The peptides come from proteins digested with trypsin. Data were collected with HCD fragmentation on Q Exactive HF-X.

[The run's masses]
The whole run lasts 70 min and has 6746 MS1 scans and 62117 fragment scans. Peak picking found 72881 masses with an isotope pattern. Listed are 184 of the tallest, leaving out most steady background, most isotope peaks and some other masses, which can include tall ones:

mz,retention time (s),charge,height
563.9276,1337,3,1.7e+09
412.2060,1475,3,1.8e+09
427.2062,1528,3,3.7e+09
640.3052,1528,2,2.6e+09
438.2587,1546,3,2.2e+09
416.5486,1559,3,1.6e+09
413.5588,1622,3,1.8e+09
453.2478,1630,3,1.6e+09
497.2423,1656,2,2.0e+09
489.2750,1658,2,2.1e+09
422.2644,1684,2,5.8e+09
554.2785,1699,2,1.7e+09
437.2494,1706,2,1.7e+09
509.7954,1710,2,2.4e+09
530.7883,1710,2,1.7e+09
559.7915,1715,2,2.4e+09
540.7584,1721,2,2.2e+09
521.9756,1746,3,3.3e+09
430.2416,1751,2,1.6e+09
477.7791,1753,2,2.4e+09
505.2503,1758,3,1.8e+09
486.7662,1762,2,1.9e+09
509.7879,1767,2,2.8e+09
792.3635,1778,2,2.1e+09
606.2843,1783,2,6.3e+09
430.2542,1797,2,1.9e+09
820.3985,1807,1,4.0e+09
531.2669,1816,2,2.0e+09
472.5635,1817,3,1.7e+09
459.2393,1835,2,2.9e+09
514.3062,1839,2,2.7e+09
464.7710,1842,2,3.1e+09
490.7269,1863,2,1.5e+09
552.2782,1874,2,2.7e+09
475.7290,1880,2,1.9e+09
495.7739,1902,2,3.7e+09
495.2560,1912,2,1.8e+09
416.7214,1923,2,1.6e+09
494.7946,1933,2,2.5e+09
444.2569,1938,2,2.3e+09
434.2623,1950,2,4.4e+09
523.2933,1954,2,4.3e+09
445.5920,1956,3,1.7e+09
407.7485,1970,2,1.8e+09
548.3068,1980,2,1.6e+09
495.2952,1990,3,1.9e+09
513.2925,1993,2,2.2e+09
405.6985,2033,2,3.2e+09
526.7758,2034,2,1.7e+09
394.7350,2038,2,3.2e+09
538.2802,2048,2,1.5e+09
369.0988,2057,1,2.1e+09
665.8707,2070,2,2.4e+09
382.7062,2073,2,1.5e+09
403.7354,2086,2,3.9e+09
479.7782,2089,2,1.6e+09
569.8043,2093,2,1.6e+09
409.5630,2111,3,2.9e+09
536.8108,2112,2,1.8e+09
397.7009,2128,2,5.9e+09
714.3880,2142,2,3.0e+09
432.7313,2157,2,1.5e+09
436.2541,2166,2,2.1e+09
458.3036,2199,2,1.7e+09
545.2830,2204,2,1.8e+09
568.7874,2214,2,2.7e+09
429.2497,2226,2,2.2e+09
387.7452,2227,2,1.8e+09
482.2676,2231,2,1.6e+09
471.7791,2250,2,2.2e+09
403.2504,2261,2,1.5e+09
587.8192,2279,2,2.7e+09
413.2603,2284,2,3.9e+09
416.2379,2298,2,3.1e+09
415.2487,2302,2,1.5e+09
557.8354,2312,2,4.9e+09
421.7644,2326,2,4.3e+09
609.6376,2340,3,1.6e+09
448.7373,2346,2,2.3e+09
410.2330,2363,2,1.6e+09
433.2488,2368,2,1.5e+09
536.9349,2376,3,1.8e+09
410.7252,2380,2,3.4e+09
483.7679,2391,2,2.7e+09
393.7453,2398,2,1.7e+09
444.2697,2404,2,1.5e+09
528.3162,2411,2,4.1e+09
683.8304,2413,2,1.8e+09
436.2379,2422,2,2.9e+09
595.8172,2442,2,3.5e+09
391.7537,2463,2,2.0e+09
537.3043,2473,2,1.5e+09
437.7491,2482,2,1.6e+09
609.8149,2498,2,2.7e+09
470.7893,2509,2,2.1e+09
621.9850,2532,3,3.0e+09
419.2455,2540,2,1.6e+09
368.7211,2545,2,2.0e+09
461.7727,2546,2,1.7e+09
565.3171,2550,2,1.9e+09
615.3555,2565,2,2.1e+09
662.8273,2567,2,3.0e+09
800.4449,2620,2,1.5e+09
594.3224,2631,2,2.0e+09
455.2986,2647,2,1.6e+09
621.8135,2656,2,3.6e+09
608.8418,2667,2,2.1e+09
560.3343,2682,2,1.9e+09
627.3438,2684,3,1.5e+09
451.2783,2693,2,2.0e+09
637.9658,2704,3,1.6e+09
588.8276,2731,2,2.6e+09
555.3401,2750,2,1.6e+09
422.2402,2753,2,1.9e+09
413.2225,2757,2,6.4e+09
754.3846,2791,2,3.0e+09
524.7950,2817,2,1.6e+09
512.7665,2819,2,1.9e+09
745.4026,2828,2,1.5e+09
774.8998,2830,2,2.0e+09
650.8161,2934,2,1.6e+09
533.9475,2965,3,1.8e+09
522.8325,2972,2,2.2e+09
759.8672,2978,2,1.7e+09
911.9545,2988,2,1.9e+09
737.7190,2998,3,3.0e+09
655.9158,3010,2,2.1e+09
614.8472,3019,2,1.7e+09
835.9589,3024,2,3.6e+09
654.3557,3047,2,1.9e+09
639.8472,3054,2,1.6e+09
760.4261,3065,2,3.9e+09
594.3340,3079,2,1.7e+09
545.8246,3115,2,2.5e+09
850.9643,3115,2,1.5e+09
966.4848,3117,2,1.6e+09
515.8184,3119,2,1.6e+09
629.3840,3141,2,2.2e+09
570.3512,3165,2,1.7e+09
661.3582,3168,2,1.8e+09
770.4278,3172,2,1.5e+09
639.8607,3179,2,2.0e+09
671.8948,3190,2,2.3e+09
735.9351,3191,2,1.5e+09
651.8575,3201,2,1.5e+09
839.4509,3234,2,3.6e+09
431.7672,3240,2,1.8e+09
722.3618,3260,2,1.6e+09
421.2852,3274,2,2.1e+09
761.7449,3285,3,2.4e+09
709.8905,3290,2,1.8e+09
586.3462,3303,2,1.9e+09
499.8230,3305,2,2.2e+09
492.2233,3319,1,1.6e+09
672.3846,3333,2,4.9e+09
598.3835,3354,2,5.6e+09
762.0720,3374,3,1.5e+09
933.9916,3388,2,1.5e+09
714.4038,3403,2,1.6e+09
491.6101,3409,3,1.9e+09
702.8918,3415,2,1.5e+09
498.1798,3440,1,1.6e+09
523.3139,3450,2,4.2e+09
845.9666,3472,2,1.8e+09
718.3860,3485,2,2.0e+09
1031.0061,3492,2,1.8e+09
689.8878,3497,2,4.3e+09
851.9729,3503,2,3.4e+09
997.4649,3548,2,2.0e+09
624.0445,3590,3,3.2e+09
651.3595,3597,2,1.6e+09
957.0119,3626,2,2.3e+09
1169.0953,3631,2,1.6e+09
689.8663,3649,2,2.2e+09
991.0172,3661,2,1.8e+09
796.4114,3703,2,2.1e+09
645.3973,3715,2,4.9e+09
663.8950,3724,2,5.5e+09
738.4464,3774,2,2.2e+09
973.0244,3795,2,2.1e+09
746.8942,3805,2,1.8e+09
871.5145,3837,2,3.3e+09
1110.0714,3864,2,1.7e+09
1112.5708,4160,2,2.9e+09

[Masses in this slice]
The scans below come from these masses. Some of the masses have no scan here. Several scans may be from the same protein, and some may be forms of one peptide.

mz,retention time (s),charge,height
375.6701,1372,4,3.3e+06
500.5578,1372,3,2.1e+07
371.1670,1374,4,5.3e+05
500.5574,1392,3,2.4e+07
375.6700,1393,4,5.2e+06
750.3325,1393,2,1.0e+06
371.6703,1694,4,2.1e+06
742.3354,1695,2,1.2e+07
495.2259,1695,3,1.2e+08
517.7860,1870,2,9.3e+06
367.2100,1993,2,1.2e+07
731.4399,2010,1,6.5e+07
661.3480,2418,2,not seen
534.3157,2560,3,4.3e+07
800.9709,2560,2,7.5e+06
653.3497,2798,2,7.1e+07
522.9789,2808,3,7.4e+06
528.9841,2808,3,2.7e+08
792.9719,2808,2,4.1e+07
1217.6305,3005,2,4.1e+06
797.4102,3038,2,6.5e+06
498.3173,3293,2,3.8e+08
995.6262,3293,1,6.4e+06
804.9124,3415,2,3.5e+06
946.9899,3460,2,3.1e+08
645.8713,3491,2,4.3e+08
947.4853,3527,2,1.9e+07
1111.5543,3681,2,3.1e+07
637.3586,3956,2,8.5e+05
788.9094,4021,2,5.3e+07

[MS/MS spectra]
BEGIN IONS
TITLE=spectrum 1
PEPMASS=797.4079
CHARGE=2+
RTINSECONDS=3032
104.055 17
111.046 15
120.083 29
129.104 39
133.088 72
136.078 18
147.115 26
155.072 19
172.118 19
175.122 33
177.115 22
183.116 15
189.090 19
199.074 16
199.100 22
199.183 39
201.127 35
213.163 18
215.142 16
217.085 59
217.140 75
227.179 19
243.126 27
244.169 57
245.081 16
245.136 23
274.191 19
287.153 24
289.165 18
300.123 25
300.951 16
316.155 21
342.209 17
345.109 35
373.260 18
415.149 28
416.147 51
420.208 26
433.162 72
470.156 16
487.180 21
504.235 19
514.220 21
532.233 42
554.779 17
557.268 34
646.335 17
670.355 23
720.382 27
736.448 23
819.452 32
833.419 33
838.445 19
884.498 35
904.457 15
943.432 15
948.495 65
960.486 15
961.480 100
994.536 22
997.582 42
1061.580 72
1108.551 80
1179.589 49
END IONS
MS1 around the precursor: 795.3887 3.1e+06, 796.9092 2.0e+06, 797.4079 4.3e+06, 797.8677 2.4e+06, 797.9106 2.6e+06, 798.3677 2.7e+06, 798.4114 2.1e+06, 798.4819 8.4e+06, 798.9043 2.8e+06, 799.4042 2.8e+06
Marked peaks:
y1 175.122
y2 274.191
y3 373.260
y6 720.382
y7 819.452
y8 948.495
y9 1061.580
b2 217.085
b4 433.162
b5 532.233
y8-CH4SO 884.498
y9-CH4SO 997.582
b2-H2O 199.074
b3-H2O 300.123
b4-H2O 415.149
b5-H2O 514.220
a2 189.090
a5 504.235
int TDV 316.155
int VIE 342.209
M immonium 104.055
Top hit: DTTDVIEVM[Oxidation]EAVVR via the M+1 peak [almost certain, 99%]
Protein: DhaL domain-containing protein (CKN69_10815, A0A2R8A0M3)

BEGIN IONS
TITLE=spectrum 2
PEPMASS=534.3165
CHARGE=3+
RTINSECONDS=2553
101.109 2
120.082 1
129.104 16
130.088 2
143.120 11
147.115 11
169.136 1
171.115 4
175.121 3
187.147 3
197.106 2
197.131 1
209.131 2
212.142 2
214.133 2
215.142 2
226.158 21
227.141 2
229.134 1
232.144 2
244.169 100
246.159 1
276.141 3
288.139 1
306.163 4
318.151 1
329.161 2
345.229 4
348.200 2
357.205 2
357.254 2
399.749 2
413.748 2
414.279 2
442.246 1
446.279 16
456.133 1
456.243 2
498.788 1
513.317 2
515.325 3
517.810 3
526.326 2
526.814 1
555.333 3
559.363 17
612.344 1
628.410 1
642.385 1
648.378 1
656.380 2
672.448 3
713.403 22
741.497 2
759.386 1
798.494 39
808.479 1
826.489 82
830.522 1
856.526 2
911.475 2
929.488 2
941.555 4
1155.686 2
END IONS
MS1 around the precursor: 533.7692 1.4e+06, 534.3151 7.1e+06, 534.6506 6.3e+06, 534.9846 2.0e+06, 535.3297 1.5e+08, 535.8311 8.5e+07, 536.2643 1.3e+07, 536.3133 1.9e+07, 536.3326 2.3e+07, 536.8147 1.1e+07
Marked peaks:
y1 175.121
y2 246.159
y3 345.229
y4 446.279
y5 559.363
y6 672.448
y8 830.522
y11 1155.686
b2 171.115
b3 318.151
b9 929.488
y2-NH3 229.134
y9-H2O 941.555
b9-H2O 911.475
b9-H2O^2 456.243
a2 143.120
K immonium 101.109
Top hit: AVM[Oxidation]KPVEGTILTVAR [almost certain, 99%]
Protein: DhaL domain-containing protein (CKN69_10815, A0A2R8A0M3)

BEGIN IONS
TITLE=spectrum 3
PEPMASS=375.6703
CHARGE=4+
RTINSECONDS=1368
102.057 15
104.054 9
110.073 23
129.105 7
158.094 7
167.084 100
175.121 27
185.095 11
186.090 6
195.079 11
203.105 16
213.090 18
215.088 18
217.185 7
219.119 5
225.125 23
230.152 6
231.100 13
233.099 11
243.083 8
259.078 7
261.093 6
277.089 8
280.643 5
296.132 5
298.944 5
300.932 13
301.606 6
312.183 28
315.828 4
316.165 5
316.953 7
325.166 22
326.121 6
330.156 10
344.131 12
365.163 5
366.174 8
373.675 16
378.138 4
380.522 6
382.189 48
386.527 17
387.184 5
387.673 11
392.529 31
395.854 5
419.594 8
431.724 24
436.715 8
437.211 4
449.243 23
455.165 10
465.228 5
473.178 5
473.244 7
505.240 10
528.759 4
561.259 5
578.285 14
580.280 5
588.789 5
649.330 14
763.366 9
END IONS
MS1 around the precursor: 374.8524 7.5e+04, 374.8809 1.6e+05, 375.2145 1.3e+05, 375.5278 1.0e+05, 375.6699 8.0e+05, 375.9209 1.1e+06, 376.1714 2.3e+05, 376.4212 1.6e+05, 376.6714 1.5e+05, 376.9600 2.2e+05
Marked peaks:
y1 175.121
y2 312.183
y3 449.243
y3^2 225.125
y4 578.285
y5 649.330
y5^2 325.166
y6 763.366
y6^2 382.189
y7^2 431.724
y8^2 505.240
b2 261.093
y1-NH3 158.094
y4-NH3 561.259
y4-H2O^2 280.643
y5-H2O^2 316.165
y6-NH3^2 373.675
y8-CH4SO^2 473.244
b2-H2O 243.083
b3-H2O 344.131
b4-H2O 473.178
a1 102.057
a2 233.099
int NA 186.090
int TE-CO 203.105
int TE-H2O 213.090
int TE 231.100
int EM[Oxidation]-H2O 259.078
int EM[Oxidation] 277.089
int TEM[Oxidation] 378.138
M immonium 104.054
H immonium 110.073
Top hit: EMTEM[Oxidation]VNAEHHR [highly likely, 95%]
Protein: DhaL domain-containing protein (CKN69_10815, A0A2R8A0M3)

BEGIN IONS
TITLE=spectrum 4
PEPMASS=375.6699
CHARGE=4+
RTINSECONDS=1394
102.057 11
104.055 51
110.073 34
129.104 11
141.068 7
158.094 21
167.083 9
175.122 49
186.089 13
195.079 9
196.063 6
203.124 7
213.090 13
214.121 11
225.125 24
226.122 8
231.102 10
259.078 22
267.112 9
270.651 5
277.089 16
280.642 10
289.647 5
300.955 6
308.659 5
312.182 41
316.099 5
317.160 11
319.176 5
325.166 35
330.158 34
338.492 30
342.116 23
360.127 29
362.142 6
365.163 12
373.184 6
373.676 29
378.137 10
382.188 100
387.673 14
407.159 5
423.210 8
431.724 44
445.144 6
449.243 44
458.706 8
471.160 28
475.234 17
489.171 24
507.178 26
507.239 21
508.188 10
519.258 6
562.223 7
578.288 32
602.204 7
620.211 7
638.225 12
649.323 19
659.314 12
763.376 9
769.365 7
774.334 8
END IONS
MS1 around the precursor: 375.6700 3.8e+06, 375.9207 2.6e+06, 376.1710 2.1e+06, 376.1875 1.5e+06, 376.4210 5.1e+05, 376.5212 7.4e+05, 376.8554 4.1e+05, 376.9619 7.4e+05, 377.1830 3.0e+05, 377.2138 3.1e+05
The same precursor as scan 3 and at about the same time. A modification may sit on another residue here, which would move the fragments between the two sites. Shared peaks include that scan's y3, y3^2, y4, y5, y5^2, y6, y6^2 and y7^2.
Marked peaks:
y1 175.122
y2 312.182
y3 449.243
y3^2 225.125
y4 578.288
y4^2 289.647
y5 649.323
y5^2 325.166
y6 763.376
y6^2 382.188
y7^2 431.724
b2 277.089
b3 378.137
b4 507.178
b5 638.225
y1-NH3 158.094
y4-H2O^2 280.642
y6-H2O^2 373.184
y6-NH3^2 373.676
y7-NH3^2 423.210
b2-CH4SO 213.090
b2-H2O 259.078
b3-H2O 360.127
b4-H2O 489.171
b5-H2O 620.211
a1 102.057
int NA 186.089
int VN 214.121
int TE 231.102
int EH 267.112
int TEM 362.142
M immonium 104.055
H immonium 110.073
Top hit: EM[Oxidation]TEMVNAEHHR [almost certain, 99%]
Protein: DhaL domain-containing protein (CKN69_10815, A0A2R8A0M3)

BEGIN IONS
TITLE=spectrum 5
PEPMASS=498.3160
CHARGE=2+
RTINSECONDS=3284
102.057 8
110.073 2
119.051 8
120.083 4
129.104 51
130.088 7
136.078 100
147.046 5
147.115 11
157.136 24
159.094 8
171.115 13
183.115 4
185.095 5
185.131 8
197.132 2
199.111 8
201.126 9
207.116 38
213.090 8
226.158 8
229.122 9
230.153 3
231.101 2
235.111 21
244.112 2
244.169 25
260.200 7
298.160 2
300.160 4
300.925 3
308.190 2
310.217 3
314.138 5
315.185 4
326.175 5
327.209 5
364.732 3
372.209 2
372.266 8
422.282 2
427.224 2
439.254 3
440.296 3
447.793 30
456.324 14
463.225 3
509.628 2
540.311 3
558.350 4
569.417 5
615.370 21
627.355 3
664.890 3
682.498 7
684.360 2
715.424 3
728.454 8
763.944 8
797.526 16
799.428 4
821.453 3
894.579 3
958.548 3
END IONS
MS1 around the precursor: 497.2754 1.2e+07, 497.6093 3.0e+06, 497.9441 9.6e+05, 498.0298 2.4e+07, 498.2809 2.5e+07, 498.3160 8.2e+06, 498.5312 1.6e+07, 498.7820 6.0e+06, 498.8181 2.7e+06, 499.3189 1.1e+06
Marked peaks:
y1 147.115
y2 260.200
y4 456.324
y6 682.498
y7 797.526
y8 894.579
y8^2 447.793
b2 199.111
b3 314.138
b4 427.224
b5 540.311
y1-H2O 129.104
y1-NH3 130.088
a2 171.115
int LPV 310.217
int PDL 326.175
Top hit: TPDLLPVLK [almost certain, 99%]
Protein: DhaL domain-containing protein (CKN69_10815, A0A2R8A0M3)

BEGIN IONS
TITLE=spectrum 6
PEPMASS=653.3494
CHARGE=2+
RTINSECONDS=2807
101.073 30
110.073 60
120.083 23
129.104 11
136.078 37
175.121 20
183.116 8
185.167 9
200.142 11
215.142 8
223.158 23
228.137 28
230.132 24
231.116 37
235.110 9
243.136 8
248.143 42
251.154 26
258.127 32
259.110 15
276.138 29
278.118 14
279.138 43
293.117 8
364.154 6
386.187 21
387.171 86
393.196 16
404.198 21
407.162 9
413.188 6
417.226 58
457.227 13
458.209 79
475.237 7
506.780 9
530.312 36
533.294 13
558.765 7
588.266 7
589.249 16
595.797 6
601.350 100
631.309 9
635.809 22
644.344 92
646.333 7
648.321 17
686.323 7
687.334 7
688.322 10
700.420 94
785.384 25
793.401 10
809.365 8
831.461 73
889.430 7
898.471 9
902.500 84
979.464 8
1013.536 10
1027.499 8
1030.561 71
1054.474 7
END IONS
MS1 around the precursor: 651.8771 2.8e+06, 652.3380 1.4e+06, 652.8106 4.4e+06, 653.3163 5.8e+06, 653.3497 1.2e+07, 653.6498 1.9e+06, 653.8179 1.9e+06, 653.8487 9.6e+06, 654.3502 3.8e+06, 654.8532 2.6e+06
Marked peaks:
y1 175.121
y4 417.226
y5 530.312
y6 601.350
y7 700.420
y8 831.461
y9 902.500
y10 1030.561
b2 276.138
b3 404.198
b4 475.237
y10-NH3 1013.536
b2-H2O 258.127
b2-NH3 259.110
b3-H2O 386.187
b3-NH3 387.171
b4-H2O 457.227
b4-NH3 458.209
b5-H2O 588.266
b5-NH3 589.249
b6-H2O 687.334
b6-NH3 688.322
a1 101.073
a2 248.143
parent-H2O^2 644.344
F immonium 120.083
Top hit: QFQAMVAIGANR [almost certain, 99%]
Protein: DhaL domain-containing protein (CKN69_10815, A0A2R8A0M3)

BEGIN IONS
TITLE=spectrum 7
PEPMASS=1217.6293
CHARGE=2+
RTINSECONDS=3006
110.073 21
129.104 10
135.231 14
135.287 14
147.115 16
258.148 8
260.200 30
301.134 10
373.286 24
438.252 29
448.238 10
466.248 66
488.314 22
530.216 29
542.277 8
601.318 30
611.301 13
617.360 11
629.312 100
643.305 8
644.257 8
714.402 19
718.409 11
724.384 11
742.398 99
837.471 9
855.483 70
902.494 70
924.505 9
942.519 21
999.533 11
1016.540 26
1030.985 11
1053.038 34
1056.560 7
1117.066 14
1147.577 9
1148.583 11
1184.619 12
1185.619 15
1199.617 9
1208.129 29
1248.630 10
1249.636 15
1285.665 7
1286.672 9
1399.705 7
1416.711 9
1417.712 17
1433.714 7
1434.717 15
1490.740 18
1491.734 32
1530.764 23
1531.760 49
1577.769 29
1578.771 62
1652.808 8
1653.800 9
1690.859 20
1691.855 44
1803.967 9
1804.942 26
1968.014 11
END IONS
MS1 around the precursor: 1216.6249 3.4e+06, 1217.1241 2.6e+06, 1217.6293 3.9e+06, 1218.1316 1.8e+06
Marked peaks:
y1 147.115
y2 260.200
y3 373.286
y4 488.314
y5 617.360
y6 718.409
y8 902.494
y9 1016.540
b3 258.148
b5 466.248
b6 629.312
y1-H2O 129.104
b5-H2O 448.238
b6-H2O 611.301
a5 438.252
a6 601.318
parent-CH4SO^2 1185.619
int PSTED 530.216
int PSTEDI 643.305
H immonium 110.073
Top hit: SLGAHYVISGGQTM[Oxidation]NPSTEDILK [about even, 60%] / SLGAHYIVSGGQTM[Oxidation]NPSTEDILK [less likely, 30%]
Protein: a variant or close relative of DhaL domain-containing protein (CKN69_10815, A0A2R8A0M3), if the peptide is right

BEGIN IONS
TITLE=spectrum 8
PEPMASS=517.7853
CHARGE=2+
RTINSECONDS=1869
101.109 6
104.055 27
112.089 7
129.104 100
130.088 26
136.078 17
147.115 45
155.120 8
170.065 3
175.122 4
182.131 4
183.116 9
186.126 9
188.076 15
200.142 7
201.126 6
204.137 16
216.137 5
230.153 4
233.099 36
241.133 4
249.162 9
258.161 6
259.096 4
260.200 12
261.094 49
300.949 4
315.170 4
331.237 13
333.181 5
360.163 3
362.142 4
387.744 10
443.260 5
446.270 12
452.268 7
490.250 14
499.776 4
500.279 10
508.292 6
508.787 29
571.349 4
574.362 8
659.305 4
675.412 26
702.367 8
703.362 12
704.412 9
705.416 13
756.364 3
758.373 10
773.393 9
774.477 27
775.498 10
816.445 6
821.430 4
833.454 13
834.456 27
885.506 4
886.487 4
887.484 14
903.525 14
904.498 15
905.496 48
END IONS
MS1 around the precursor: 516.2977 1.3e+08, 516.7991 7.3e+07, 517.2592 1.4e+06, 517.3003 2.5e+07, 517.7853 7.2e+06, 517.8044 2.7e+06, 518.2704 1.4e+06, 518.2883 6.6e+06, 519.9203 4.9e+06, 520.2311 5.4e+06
Marked peaks:
y1 147.115
y2 204.137
y3 333.181
y4 446.270
y5 574.362
y6 675.412
y7 774.477
y7^2 387.744
y8 903.525
y8^2 452.268
b2 261.094
b3 360.163
y1-H2O 129.104
y1-NH3 130.088
y2-H2O 186.126
y3-H2O 315.170
y8-H2O^2 443.260
a2 233.099
parent-H2O^2 508.787
K immonium 101.109
M immonium 104.055
Top hit: MEVTKLEGK [highly likely, 90%]
Protein: DhaL domain-containing protein (CKN69_10815, A0A2R8A0M3)

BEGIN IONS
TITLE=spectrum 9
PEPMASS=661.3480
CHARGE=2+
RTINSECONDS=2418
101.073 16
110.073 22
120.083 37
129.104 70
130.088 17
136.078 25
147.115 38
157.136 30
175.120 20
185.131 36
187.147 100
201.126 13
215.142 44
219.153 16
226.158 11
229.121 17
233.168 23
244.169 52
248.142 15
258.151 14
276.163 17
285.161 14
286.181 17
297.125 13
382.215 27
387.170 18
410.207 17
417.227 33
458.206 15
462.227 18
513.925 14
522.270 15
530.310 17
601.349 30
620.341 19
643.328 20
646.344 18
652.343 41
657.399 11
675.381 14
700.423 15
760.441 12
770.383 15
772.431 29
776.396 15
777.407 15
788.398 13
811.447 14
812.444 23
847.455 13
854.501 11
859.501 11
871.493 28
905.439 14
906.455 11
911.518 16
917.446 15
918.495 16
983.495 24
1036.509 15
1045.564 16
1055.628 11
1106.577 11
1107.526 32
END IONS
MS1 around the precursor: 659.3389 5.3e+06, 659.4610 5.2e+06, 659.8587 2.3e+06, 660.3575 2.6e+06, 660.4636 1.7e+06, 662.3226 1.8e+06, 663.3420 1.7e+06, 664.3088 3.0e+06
Against scan 6, this peptide measures about 16.00 Da heavier. Recurring here: that scan's y1, y4, y5, y6 and y7. Moved by the same mass: scan 6's y8 to 847.455, y9 to 918.495.
Marked peaks:
y1 175.120
y4 417.227
y5 530.310
y6 601.349
y7 700.423
y8 847.455
y9 918.495
b3-NH3 387.170
b4-NH3 458.206
a1 101.073
a2 248.142
parent-H2O^2 652.343
F immonium 120.083
Top hit: QFQAM[Oxidation]VAIGANR [almost certain, 99%]
Protein: DhaL domain-containing protein (CKN69_10815, A0A2R8A0M3)

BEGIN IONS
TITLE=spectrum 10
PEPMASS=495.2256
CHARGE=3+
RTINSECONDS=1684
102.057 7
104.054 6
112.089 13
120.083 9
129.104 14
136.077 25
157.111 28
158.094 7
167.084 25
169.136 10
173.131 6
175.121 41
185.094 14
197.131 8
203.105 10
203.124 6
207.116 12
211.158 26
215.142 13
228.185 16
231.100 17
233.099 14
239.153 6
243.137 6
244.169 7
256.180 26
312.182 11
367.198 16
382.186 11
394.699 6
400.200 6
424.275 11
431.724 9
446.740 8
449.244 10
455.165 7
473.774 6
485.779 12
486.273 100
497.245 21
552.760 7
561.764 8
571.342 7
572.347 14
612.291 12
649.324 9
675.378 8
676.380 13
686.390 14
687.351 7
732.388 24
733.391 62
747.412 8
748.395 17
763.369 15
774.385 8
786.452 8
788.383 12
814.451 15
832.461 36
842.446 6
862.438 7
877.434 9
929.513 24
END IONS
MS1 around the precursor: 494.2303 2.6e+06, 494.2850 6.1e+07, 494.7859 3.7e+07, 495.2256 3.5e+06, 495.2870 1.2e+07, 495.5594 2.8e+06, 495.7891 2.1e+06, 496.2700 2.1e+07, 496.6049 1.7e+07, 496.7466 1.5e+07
Against scan 4, the neutral mass is about 16.00 Da lighter. Shared peaks include scan 4's y1, y2, y3, y5, y6, y6^2 and y7^2.
Marked peaks:
y1 175.121
y2 312.182
y3 449.244
y5 649.324
y6 763.369
y6^2 382.186
y7 862.438
y7^2 431.724
y8^2 497.245
y9^2 561.764
y10^2 612.291
y1-H2O 157.111
y1-NH3 158.094
y9-H2O^2 552.760
a1 102.057
a2 233.099
M immonium 104.054
R-NH3 immonium 112.089
Top hit: EMTEMVNAEHHR [almost certain, 99%]
Protein: DhaL domain-containing protein (CKN69_10815, A0A2R8A0M3)

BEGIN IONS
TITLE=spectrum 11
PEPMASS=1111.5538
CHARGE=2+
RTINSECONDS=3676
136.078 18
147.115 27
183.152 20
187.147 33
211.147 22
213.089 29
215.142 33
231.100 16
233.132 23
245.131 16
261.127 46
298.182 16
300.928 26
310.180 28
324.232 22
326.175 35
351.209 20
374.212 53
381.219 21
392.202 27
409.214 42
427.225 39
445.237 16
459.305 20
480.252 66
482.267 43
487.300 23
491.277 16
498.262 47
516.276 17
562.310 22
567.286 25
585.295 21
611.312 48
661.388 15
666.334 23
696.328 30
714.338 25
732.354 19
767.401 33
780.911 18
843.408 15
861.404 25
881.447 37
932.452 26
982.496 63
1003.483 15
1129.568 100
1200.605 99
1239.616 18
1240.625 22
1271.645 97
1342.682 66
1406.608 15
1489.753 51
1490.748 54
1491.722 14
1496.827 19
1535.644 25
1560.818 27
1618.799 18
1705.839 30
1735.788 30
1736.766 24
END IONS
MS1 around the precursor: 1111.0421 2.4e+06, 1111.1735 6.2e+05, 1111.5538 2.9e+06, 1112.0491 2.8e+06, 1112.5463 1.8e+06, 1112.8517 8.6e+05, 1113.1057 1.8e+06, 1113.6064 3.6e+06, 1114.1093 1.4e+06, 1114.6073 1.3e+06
Marked peaks:
y1 147.115
y2 310.180
y3 381.219
y4 482.267
y5 611.312
y7 767.401
y8 881.447
y9 982.496
y10 1129.568
y11 1200.605
y12 1271.645
y13 1342.682
y14 1489.753
y15 1618.799
y16 1705.839
b2 231.100
b4 445.237
b5 516.276
b7 732.354
b12 1239.616
b2-H2O 213.089
b3-H2O 326.175
b4-H2O 427.225
b5-H2O 498.262
b6-H2O 585.295
b7-H2O 714.338
b8-H2O 861.404
b9-H2O 932.452
b10-H2O 1003.483
int TL-CO 187.147
int TL 215.142
Y immonium 136.078
b12 iso1 1240.625
y14 iso1 1490.748
Top hit: ETLTASEFAAAFTNGVETAYK via the M+1 peak [almost certain, 99%]
Protein: DhaL domain-containing protein (CKN69_10815, A0A2R8A0M3)

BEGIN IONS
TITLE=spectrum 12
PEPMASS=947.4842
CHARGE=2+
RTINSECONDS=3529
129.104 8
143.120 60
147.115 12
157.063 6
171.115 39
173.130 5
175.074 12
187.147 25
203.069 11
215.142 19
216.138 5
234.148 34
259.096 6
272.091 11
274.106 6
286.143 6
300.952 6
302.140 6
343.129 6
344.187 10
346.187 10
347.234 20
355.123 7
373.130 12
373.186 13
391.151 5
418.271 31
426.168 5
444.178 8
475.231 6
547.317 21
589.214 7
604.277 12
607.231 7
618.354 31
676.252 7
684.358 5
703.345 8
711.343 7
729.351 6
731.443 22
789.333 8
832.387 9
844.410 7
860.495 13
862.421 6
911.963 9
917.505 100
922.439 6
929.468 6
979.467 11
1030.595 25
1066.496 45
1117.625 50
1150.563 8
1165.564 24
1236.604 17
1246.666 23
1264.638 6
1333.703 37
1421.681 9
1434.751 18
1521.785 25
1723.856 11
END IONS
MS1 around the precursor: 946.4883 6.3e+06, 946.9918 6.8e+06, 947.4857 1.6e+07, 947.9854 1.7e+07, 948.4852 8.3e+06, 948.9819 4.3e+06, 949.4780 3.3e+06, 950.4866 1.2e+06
Marked peaks:
y1 147.115
y2 234.148
y3 347.234
y4 418.271
y5 547.317
y6 618.354
y7 731.443
y9 917.505
y10 1030.595
y11 1117.625
y12 1246.666
y13 1333.703
y14 1434.751
y15 1521.785
y17 1723.856
y17^2 862.421
y18^2 911.963
b2 171.115
b3 286.143
y1-H2O 129.104
y2-H2O 216.138
a2 143.120
int SS-H2O 157.063
int SS 175.074
int N[Deamidated]S 203.069
int VN[Deamidated]S 302.140
int N[Deamidated]SST 391.151
Top hit: AVN[Deamidated]SSTSESIGELAEALSK [almost certain, 99%]
Protein: DhaL domain-containing protein (CKN69_10815, A0A2R8A0M3)

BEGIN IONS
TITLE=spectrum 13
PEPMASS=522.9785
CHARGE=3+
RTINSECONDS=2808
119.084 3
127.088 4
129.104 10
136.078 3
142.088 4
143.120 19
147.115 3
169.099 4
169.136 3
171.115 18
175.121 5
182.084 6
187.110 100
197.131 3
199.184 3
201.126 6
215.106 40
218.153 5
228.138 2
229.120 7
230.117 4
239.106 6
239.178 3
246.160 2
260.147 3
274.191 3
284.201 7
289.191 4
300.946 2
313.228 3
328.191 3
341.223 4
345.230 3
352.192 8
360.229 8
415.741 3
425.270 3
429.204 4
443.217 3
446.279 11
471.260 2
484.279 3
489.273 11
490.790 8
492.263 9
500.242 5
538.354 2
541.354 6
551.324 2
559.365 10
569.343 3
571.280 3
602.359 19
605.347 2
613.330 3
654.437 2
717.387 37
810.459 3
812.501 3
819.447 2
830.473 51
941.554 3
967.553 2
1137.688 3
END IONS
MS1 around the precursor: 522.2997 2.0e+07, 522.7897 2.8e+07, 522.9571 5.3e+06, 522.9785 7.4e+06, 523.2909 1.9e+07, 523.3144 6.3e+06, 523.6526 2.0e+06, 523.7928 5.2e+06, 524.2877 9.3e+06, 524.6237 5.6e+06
Marked peaks: nothing assigned
Top hit: no reliable match

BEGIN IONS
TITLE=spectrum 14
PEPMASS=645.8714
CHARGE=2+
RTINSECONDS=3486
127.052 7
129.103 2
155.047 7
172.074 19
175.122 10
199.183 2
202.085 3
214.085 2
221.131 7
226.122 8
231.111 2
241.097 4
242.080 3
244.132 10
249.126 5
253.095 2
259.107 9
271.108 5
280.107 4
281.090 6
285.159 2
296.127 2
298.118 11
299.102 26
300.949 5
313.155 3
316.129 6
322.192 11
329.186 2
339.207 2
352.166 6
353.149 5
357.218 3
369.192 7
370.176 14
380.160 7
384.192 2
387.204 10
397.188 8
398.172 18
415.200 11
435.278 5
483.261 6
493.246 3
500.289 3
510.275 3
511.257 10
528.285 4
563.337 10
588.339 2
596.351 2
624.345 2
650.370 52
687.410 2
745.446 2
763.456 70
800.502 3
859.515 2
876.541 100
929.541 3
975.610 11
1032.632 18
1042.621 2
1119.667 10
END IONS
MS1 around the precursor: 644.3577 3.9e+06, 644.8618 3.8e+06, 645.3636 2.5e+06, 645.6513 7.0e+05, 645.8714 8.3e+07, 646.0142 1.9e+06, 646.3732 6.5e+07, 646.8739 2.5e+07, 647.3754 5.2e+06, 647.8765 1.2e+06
Marked peaks:
y1 175.122
y2 322.192
y3 435.278
y4 563.337
y5 650.370
y6 763.456
y7 876.541
y8 975.610
y9 1032.632
y10 1119.667
b2 172.074
b3 259.107
b4 316.129
b5 415.200
b6 528.285
y6-H2O 745.446
y7-NH3 859.515
b2-NH3 155.047
b3-H2O 241.097
b3-NH3 242.080
b4-H2O 298.118
b4-NH3 299.102
b5-H2O 397.188
b5-NH3 398.172
b6-H2O 510.275
b6-NH3 511.257
b7-NH3 624.345
a3 231.111
a5 387.204
a6 500.289
int NS 202.085
int SGV-H2O 226.122
int SGV 244.132
int LSQ 329.186
int SGVI 357.218
Top hit: GNSGVILSQLFR [highly likely, 85%] / GNSGVILSQIFR [less likely, 15%]
Protein: DhaL domain-containing protein (CKN69_10815, A0A2R8A0M3)
Probable co-eluting peptide: TFLELVEIQAK, charge 2, m/z 645.88; its peaks: b2 249.126, y5 588.339, y6 687.410, y7 800.502, y8 929.541, y9 1042.621

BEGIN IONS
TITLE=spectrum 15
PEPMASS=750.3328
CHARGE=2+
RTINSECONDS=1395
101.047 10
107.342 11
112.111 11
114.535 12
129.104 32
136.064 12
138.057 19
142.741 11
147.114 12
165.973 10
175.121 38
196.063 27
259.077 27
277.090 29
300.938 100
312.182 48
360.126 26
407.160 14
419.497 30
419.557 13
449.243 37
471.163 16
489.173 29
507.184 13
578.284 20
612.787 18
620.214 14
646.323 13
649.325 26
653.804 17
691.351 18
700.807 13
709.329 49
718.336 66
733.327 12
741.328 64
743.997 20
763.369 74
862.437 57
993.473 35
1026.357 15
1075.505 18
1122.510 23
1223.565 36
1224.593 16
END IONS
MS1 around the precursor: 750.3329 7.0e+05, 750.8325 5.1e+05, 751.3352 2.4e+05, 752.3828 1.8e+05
The same neutral mass as scan 4, in a different charge state and at about the same time. Recurring here: scan 4's b2, b4, y1, y2, y3, y4, y5 and y6.
Marked peaks:
y1 175.121
y2 312.182
y3 449.243
y4 578.284
y5 649.325
y6 763.369
y7 862.437
y8 993.473
y9 1122.510
y10 1223.565
b2 277.090
b4 507.184
b2-H2O 259.077
b3-H2O 360.126
b4-H2O 489.173
b5-H2O 620.214
parent-CH4SO^2 718.336
parent-H2O^2 741.328
Top hit: EM[Oxidation]TEMVNAEHHR [almost certain, 99%]
Protein: DhaL domain-containing protein (CKN69_10815, A0A2R8A0M3)

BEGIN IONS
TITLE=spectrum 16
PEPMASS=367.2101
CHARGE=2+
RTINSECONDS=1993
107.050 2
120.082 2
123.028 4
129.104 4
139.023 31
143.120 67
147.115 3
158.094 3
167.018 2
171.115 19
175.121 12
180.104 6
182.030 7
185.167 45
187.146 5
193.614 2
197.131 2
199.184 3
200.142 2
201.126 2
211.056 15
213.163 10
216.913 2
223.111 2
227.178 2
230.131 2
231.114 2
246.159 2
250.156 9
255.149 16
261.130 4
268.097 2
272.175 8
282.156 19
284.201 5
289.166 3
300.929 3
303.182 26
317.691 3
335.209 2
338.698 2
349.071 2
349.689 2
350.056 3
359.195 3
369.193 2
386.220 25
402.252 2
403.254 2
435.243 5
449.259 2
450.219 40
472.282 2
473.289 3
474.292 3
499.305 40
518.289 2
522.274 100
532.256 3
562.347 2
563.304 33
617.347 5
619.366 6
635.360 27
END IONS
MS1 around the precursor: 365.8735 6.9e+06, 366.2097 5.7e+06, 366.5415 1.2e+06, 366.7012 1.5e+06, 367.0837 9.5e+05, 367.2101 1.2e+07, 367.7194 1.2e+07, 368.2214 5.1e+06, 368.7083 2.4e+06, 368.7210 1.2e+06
Marked peaks:
y1 175.121
y2 246.159
y3 303.182
y4 450.219
y5 563.304
y5^2 282.156
y6^2 338.698
b2 171.115
b3 284.201
y1-NH3 158.094
y4-CH4SO 386.220
y5-CH4SO 499.305
y5-CH4SO^2 250.156
a2 143.120
parent-CH4SO^2 335.209
Top hit: GLLM[Oxidation]GAR [almost certain, 99%]
Protein: DhaL domain-containing protein (CKN69_10815, A0A2R8A0M3)

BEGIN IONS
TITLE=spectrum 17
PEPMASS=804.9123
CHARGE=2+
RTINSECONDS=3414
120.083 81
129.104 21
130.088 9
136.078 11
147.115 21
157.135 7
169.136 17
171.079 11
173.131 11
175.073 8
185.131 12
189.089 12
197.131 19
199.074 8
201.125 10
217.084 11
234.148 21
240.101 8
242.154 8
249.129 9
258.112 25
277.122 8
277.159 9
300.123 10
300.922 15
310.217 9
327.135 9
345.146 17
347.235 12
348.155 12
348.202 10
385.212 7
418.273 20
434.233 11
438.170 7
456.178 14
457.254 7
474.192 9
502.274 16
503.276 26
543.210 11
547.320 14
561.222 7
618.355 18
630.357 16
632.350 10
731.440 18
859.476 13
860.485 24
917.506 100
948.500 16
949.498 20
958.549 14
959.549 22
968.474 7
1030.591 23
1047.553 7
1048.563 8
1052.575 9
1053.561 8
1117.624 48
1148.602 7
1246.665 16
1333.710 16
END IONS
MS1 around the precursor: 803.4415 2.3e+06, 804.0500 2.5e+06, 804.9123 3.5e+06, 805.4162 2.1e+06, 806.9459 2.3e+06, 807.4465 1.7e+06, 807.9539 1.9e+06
Against scan 12, the neutral mass is about 285.14 Da lighter. The peaks in common include that scan's y5, y6, y7, y9, y10, y11, y12 and y13.
Marked peaks:
y1 147.115
y2 234.148
y3 347.235
y4 418.273
y5 547.320
y6 618.355
y7 731.440
y8 860.485
y9 917.506
y10 1030.591
y11 1117.624
y12 1246.665
y13 1333.710
b2 175.073
y1-H2O 129.104
y1-NH3 130.088
b3-H2O 258.112
b4-H2O 345.146
b5-H2O 474.192
b6-H2O 561.222
int LA-CO 157.135
int ST-H2O 171.079
int SI-CO 173.131
int LA 185.131
int ST 189.089
int SE-H2O 199.074
int SI 201.125
int SE 217.084
int LAEA 385.212
Top hit: SSTSESIGELAEALSK [almost certain, 99%]
Protein: DhaL domain-containing protein (CKN69_10815, A0A2R8A0M3)

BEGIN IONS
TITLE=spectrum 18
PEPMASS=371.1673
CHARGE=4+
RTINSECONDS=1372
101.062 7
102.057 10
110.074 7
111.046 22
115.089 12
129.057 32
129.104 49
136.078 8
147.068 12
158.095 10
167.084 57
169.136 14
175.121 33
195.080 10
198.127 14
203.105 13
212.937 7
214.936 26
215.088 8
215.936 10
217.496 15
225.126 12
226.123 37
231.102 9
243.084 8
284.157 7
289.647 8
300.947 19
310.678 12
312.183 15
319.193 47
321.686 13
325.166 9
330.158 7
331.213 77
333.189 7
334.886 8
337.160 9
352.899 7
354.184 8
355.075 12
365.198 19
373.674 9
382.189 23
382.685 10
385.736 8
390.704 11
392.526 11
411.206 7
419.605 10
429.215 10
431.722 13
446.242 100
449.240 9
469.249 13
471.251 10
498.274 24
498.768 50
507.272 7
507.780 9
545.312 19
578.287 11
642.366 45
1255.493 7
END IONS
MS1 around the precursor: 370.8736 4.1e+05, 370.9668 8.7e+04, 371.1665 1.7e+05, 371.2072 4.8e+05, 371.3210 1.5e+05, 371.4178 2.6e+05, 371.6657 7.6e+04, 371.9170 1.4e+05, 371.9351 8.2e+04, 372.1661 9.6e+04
Marked peaks:
y1 175.121
y2 312.183
y3 449.240
y3^2 225.126
y4 578.287
y4^2 289.647
y5^2 325.166
y6^2 382.189
y7^2 431.722
y8^3 337.160
b2 243.084
y1-NH3 158.095
y6-NH3^2 373.674
a2 215.088
E immonium 102.057
H immonium 110.074
Top hit: [Gln->pyro-Glu]-QMTEM[Oxidation]VNAEHHR [highly likely, 95%] / [Gln->pyro-Glu]-QM[Oxidation]TEMVNAEHHR [less likely, 5%]
Protein: a variant or close relative of DhaL domain-containing protein (CKN69_10815, A0A2R8A0M3)

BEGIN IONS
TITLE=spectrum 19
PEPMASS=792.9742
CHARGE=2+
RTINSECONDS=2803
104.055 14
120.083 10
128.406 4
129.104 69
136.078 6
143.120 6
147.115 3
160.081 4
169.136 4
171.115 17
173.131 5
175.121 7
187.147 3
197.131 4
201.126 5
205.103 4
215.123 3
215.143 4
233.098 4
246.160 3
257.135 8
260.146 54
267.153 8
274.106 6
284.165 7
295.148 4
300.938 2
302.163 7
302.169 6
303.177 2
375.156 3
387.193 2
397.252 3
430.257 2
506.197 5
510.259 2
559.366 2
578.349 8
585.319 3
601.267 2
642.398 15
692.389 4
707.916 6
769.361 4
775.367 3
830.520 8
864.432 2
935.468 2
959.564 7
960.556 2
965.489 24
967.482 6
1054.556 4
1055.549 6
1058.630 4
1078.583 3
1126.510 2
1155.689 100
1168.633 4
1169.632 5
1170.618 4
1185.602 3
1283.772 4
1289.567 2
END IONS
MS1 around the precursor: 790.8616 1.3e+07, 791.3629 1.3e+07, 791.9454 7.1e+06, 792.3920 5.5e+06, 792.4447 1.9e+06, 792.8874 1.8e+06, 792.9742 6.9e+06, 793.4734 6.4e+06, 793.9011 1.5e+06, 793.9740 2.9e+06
Relative to scan 2, this peptide measures about 15.99 Da lighter. The peaks in common include scan 2's b2, y1, y2, y5, y8 and y11.
Marked peaks:
y1 175.121
y2 246.160
y5 559.366
y8 830.520
y9 959.564
y10 1058.630
y11 1155.689
y11^2 578.349
y12^2 642.398
y13^2 707.916
b2 171.115
b4 430.257
a2 143.120
int VEGT 387.193
M immonium 104.055
Top hit: AVMKPVEGTILTVAR [almost certain, 99%]
Protein: DhaL domain-containing protein (CKN69_10815, A0A2R8A0M3)

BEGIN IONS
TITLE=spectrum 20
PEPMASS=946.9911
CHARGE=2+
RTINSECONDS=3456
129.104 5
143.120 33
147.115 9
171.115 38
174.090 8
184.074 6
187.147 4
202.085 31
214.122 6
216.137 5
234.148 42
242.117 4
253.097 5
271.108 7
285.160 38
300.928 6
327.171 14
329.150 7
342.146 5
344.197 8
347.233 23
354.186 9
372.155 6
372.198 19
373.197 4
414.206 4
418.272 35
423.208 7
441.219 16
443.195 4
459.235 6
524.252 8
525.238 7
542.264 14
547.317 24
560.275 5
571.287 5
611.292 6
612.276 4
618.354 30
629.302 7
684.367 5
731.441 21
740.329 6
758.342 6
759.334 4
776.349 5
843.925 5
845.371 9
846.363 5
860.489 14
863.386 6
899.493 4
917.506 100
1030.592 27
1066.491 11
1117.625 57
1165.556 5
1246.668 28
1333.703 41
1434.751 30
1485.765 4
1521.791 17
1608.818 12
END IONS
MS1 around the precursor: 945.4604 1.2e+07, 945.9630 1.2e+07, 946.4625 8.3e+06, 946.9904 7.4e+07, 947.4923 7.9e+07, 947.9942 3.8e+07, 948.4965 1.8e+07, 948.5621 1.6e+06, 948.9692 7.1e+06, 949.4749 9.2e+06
Relative to scan 12, the neutral mass is about 0.99 Da lighter. Shared peaks include that scan's y7, y9, y10, y11, y12, y13, y14 and y15. Shifted by that mass: that scan's b3 to 285.160.
Marked peaks:
y1 147.115
y2 234.148
y3 347.233
y4 418.272
y5 547.317
y6 618.354
y7 731.441
y8 860.489
y9 917.506
y10 1030.592
y11 1117.625
y12 1246.668
y13 1333.703
y14 1434.751
y15 1521.791
y16 1608.818
b2 171.115
b3 285.160
b6 560.275
b8 776.349
b9 863.386
y1-H2O 129.104
y2-H2O 216.137
y9-H2O 899.493
b4-H2O 354.186
b5-H2O 441.219
b6-H2O 542.264
b7-H2O 629.302
b8-H2O 758.342
b9-H2O 845.371
b9-NH3 846.363
a2 143.120
int NS-CO 174.090
int NS-H2O 184.074
int NS 202.085
int VN 214.122
Top hit: AVNSSTSESIGELAEALSK [almost certain, 99%]
Protein: DhaL domain-containing protein (CKN69_10815, A0A2R8A0M3)

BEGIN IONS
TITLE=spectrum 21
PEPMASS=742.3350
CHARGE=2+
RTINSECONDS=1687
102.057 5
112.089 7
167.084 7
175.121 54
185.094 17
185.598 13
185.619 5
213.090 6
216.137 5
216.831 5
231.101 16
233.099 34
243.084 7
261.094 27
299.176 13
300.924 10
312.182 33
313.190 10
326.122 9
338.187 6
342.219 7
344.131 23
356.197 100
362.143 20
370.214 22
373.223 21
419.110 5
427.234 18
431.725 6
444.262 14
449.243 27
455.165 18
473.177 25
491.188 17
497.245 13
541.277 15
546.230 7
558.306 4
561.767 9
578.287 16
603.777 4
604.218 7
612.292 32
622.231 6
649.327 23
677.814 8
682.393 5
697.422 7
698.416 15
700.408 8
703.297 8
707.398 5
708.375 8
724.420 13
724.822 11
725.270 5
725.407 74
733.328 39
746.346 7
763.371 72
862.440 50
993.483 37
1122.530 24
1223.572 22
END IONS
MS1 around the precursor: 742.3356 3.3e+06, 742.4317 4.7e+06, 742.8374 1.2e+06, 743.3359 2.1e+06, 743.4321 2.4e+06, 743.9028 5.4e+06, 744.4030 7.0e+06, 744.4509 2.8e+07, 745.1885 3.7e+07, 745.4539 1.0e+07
The same neutral mass as scan 10, at another charge and at about the same time. The peaks in common include scan 10's y3, y5, y6, y7, y7^2, y8^2, y9^2 and y10^2.
Marked peaks:
y1 175.121
y2 312.182
y3 449.243
y4 578.287
y5 649.327
y6 763.371
y7 862.440
y7^2 431.725
y8 993.483
y8^2 497.245
y9 1122.530
y9^2 561.767
y10 1223.572
y10^2 612.292
y11^2 677.814
b2 261.094
b3 362.143
b4 491.188
b5 622.231
y6-NH3 746.346
y10-NH3^2 603.777
b2-H2O 243.084
b3-H2O 344.131
b4-H2O 473.177
b5-H2O 604.218
a1 102.057
a2 233.099
parent-H2O^2 733.328
int TE-H2O 213.090
int TE 231.101
R-NH3 immonium 112.089
Top hit: EMTEMVNAEHHR [almost certain, 99%]
Protein: DhaL domain-containing protein (CKN69_10815, A0A2R8A0M3)

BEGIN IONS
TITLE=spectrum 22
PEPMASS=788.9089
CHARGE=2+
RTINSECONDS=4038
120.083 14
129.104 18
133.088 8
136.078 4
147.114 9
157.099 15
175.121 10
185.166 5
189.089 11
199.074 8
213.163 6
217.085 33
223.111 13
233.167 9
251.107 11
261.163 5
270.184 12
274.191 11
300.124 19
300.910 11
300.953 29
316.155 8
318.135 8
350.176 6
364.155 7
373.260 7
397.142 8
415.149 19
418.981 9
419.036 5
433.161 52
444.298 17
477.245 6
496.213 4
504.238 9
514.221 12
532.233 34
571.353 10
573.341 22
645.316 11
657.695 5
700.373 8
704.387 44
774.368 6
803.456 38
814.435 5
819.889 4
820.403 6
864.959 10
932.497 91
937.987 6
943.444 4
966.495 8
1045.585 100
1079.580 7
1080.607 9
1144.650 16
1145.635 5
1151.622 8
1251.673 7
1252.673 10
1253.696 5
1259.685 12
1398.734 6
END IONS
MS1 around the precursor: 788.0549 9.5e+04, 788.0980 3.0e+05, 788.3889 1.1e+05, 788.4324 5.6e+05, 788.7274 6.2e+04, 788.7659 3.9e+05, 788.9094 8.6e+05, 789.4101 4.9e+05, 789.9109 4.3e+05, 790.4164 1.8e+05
Marked peaks:
y1 175.121
y2 274.191
y3 373.260
y4 444.298
y5 573.341
y6 704.387
y7 803.456
y8 932.497
y9 1045.585
y10 1144.650
y11 1259.685
b2 217.085
b3 318.135
b4 433.161
b5 532.233
b6 645.316
b7 774.368
b2-H2O 199.074
b3-H2O 300.124
b4-H2O 415.149
b5-H2O 514.221
a2 189.089
a5 504.238
int VI-CO 185.166
int VI 213.163
int AVV 270.184
int TDV 316.155
Top hit: DTTDVIEVMEAVVR [almost certain, 99%]
Protein: DhaL domain-containing protein (CKN69_10815, A0A2R8A0M3)

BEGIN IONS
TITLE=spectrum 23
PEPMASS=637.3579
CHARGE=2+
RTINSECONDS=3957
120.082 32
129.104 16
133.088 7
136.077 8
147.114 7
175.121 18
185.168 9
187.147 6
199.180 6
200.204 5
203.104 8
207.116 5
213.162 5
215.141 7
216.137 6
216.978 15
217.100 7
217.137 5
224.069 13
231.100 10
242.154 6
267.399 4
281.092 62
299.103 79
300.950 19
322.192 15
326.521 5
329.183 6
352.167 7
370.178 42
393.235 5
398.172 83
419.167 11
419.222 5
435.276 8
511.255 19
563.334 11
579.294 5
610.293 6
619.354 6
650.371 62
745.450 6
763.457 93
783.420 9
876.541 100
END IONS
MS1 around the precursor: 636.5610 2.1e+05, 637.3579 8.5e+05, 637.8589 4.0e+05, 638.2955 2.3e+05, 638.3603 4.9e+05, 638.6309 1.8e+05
Against scan 14, the neutral mass is about 17.03 Da lighter. The peaks in common include scan 14's y1, y2, y3, y4, y5, y6 and y7. Shifted by that mass: that scan's b4 to 299.103, b5 to 398.172, b6 to 511.255.
Marked peaks:
y1 175.121
y2 322.192
y3 435.276
y4 563.334
y5 650.371
y6 763.457
y7 876.541
b4 299.103
b5 398.172
b6 511.255
y6-H2O 745.450
b3-H2O 224.069
b4-H2O 281.092
a5 370.178
int VI-CO 185.168
int VI 213.162
int QL 242.154
F immonium 120.082
Top hit: GN[Ammonia-loss]SGVILSQLFR [more likely than not, 75%]
Protein: DhaL domain-containing protein (CKN69_10815, A0A2R8A0M3), if the peptide is right

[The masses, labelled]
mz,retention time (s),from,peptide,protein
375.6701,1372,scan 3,EMTEM[Oxidation]VNAEHHR,DhaL domain-containing protein (A0A2R8A0M3)
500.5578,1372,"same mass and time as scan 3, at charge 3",EMTEM[Oxidation]VNAEHHR,DhaL domain-containing protein (A0A2R8A0M3)
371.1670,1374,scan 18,[Gln->pyro-Glu]-QMTEM[Oxidation]VNAEHHR (site uncertain),a variant or close relative of DhaL domain-containing protein (A0A2R8A0M3)
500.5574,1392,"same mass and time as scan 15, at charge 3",EM[Oxidation]TEMVNAEHHR,DhaL domain-containing protein (A0A2R8A0M3)
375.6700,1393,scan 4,EM[Oxidation]TEMVNAEHHR,DhaL domain-containing protein (A0A2R8A0M3)
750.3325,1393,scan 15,EM[Oxidation]TEMVNAEHHR,DhaL domain-containing protein (A0A2R8A0M3)
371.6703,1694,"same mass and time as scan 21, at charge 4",EMTEMVNAEHHR,DhaL domain-containing protein (A0A2R8A0M3)
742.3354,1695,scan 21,EMTEMVNAEHHR,DhaL domain-containing protein (A0A2R8A0M3)
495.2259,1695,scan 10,EMTEMVNAEHHR,DhaL domain-containing protein (A0A2R8A0M3)
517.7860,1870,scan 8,MEVTKLEGK,DhaL domain-containing protein (A0A2R8A0M3)
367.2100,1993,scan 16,GLLM[Oxidation]GAR,DhaL domain-containing protein (A0A2R8A0M3)
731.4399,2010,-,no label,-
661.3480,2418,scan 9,QFQAM[Oxidation]VAIGANR,DhaL domain-containing protein (A0A2R8A0M3)
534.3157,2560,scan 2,AVM[Oxidation]KPVEGTILTVAR,DhaL domain-containing protein (A0A2R8A0M3)
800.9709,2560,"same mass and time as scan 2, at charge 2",AVM[Oxidation]KPVEGTILTVAR,DhaL domain-containing protein (A0A2R8A0M3)
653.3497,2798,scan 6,QFQAMVAIGANR,DhaL domain-containing protein (A0A2R8A0M3)
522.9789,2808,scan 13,no label,-
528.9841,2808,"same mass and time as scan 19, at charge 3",AVMKPVEGTILTVAR,DhaL domain-containing protein (A0A2R8A0M3)
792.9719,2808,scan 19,AVMKPVEGTILTVAR,DhaL domain-containing protein (A0A2R8A0M3)
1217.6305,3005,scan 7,SLGAHYVISGGQTM[Oxidation]NPSTEDILK (uncertain),"a variant or close relative of DhaL domain-containing protein (A0A2R8A0M3), if the peptide is right"
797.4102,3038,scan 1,DTTDVIEVM[Oxidation]EAVVR via the M+1 peak,DhaL domain-containing protein (A0A2R8A0M3)
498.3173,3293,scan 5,TPDLLPVLK,DhaL domain-containing protein (A0A2R8A0M3)
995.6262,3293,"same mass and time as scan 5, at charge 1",TPDLLPVLK,DhaL domain-containing protein (A0A2R8A0M3)
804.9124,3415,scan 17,SSTSESIGELAEALSK,DhaL domain-containing protein (A0A2R8A0M3)
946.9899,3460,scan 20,AVNSSTSESIGELAEALSK,DhaL domain-containing protein (A0A2R8A0M3)
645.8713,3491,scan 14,GNSGVILSQLFR,DhaL domain-containing protein (A0A2R8A0M3)
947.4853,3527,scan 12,AVN[Deamidated]SSTSESIGELAEALSK,DhaL domain-containing protein (A0A2R8A0M3)
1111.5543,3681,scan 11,ETLTASEFAAAFTNGVETAYK via the M+1 peak,DhaL domain-containing protein (A0A2R8A0M3)
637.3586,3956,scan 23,GN[Ammonia-loss]SGVILSQLFR (uncertain),"DhaL domain-containing protein (A0A2R8A0M3), if the peptide is right"
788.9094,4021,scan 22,DTTDVIEVMEAVVR,DhaL domain-containing protein (A0A2R8A0M3)

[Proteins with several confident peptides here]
- Scans 1, 2, 3, 4, 5, 6, 8, 9, 10, 11, 12, 14, 15, 16, 17, 18, 19, 20, 21 and 22: 12 peptides of DhaL domain-containing protein (CKN69_10815, A0A2R8A0M3) or of its close relatives. Scans 7 and 23 may belong here too.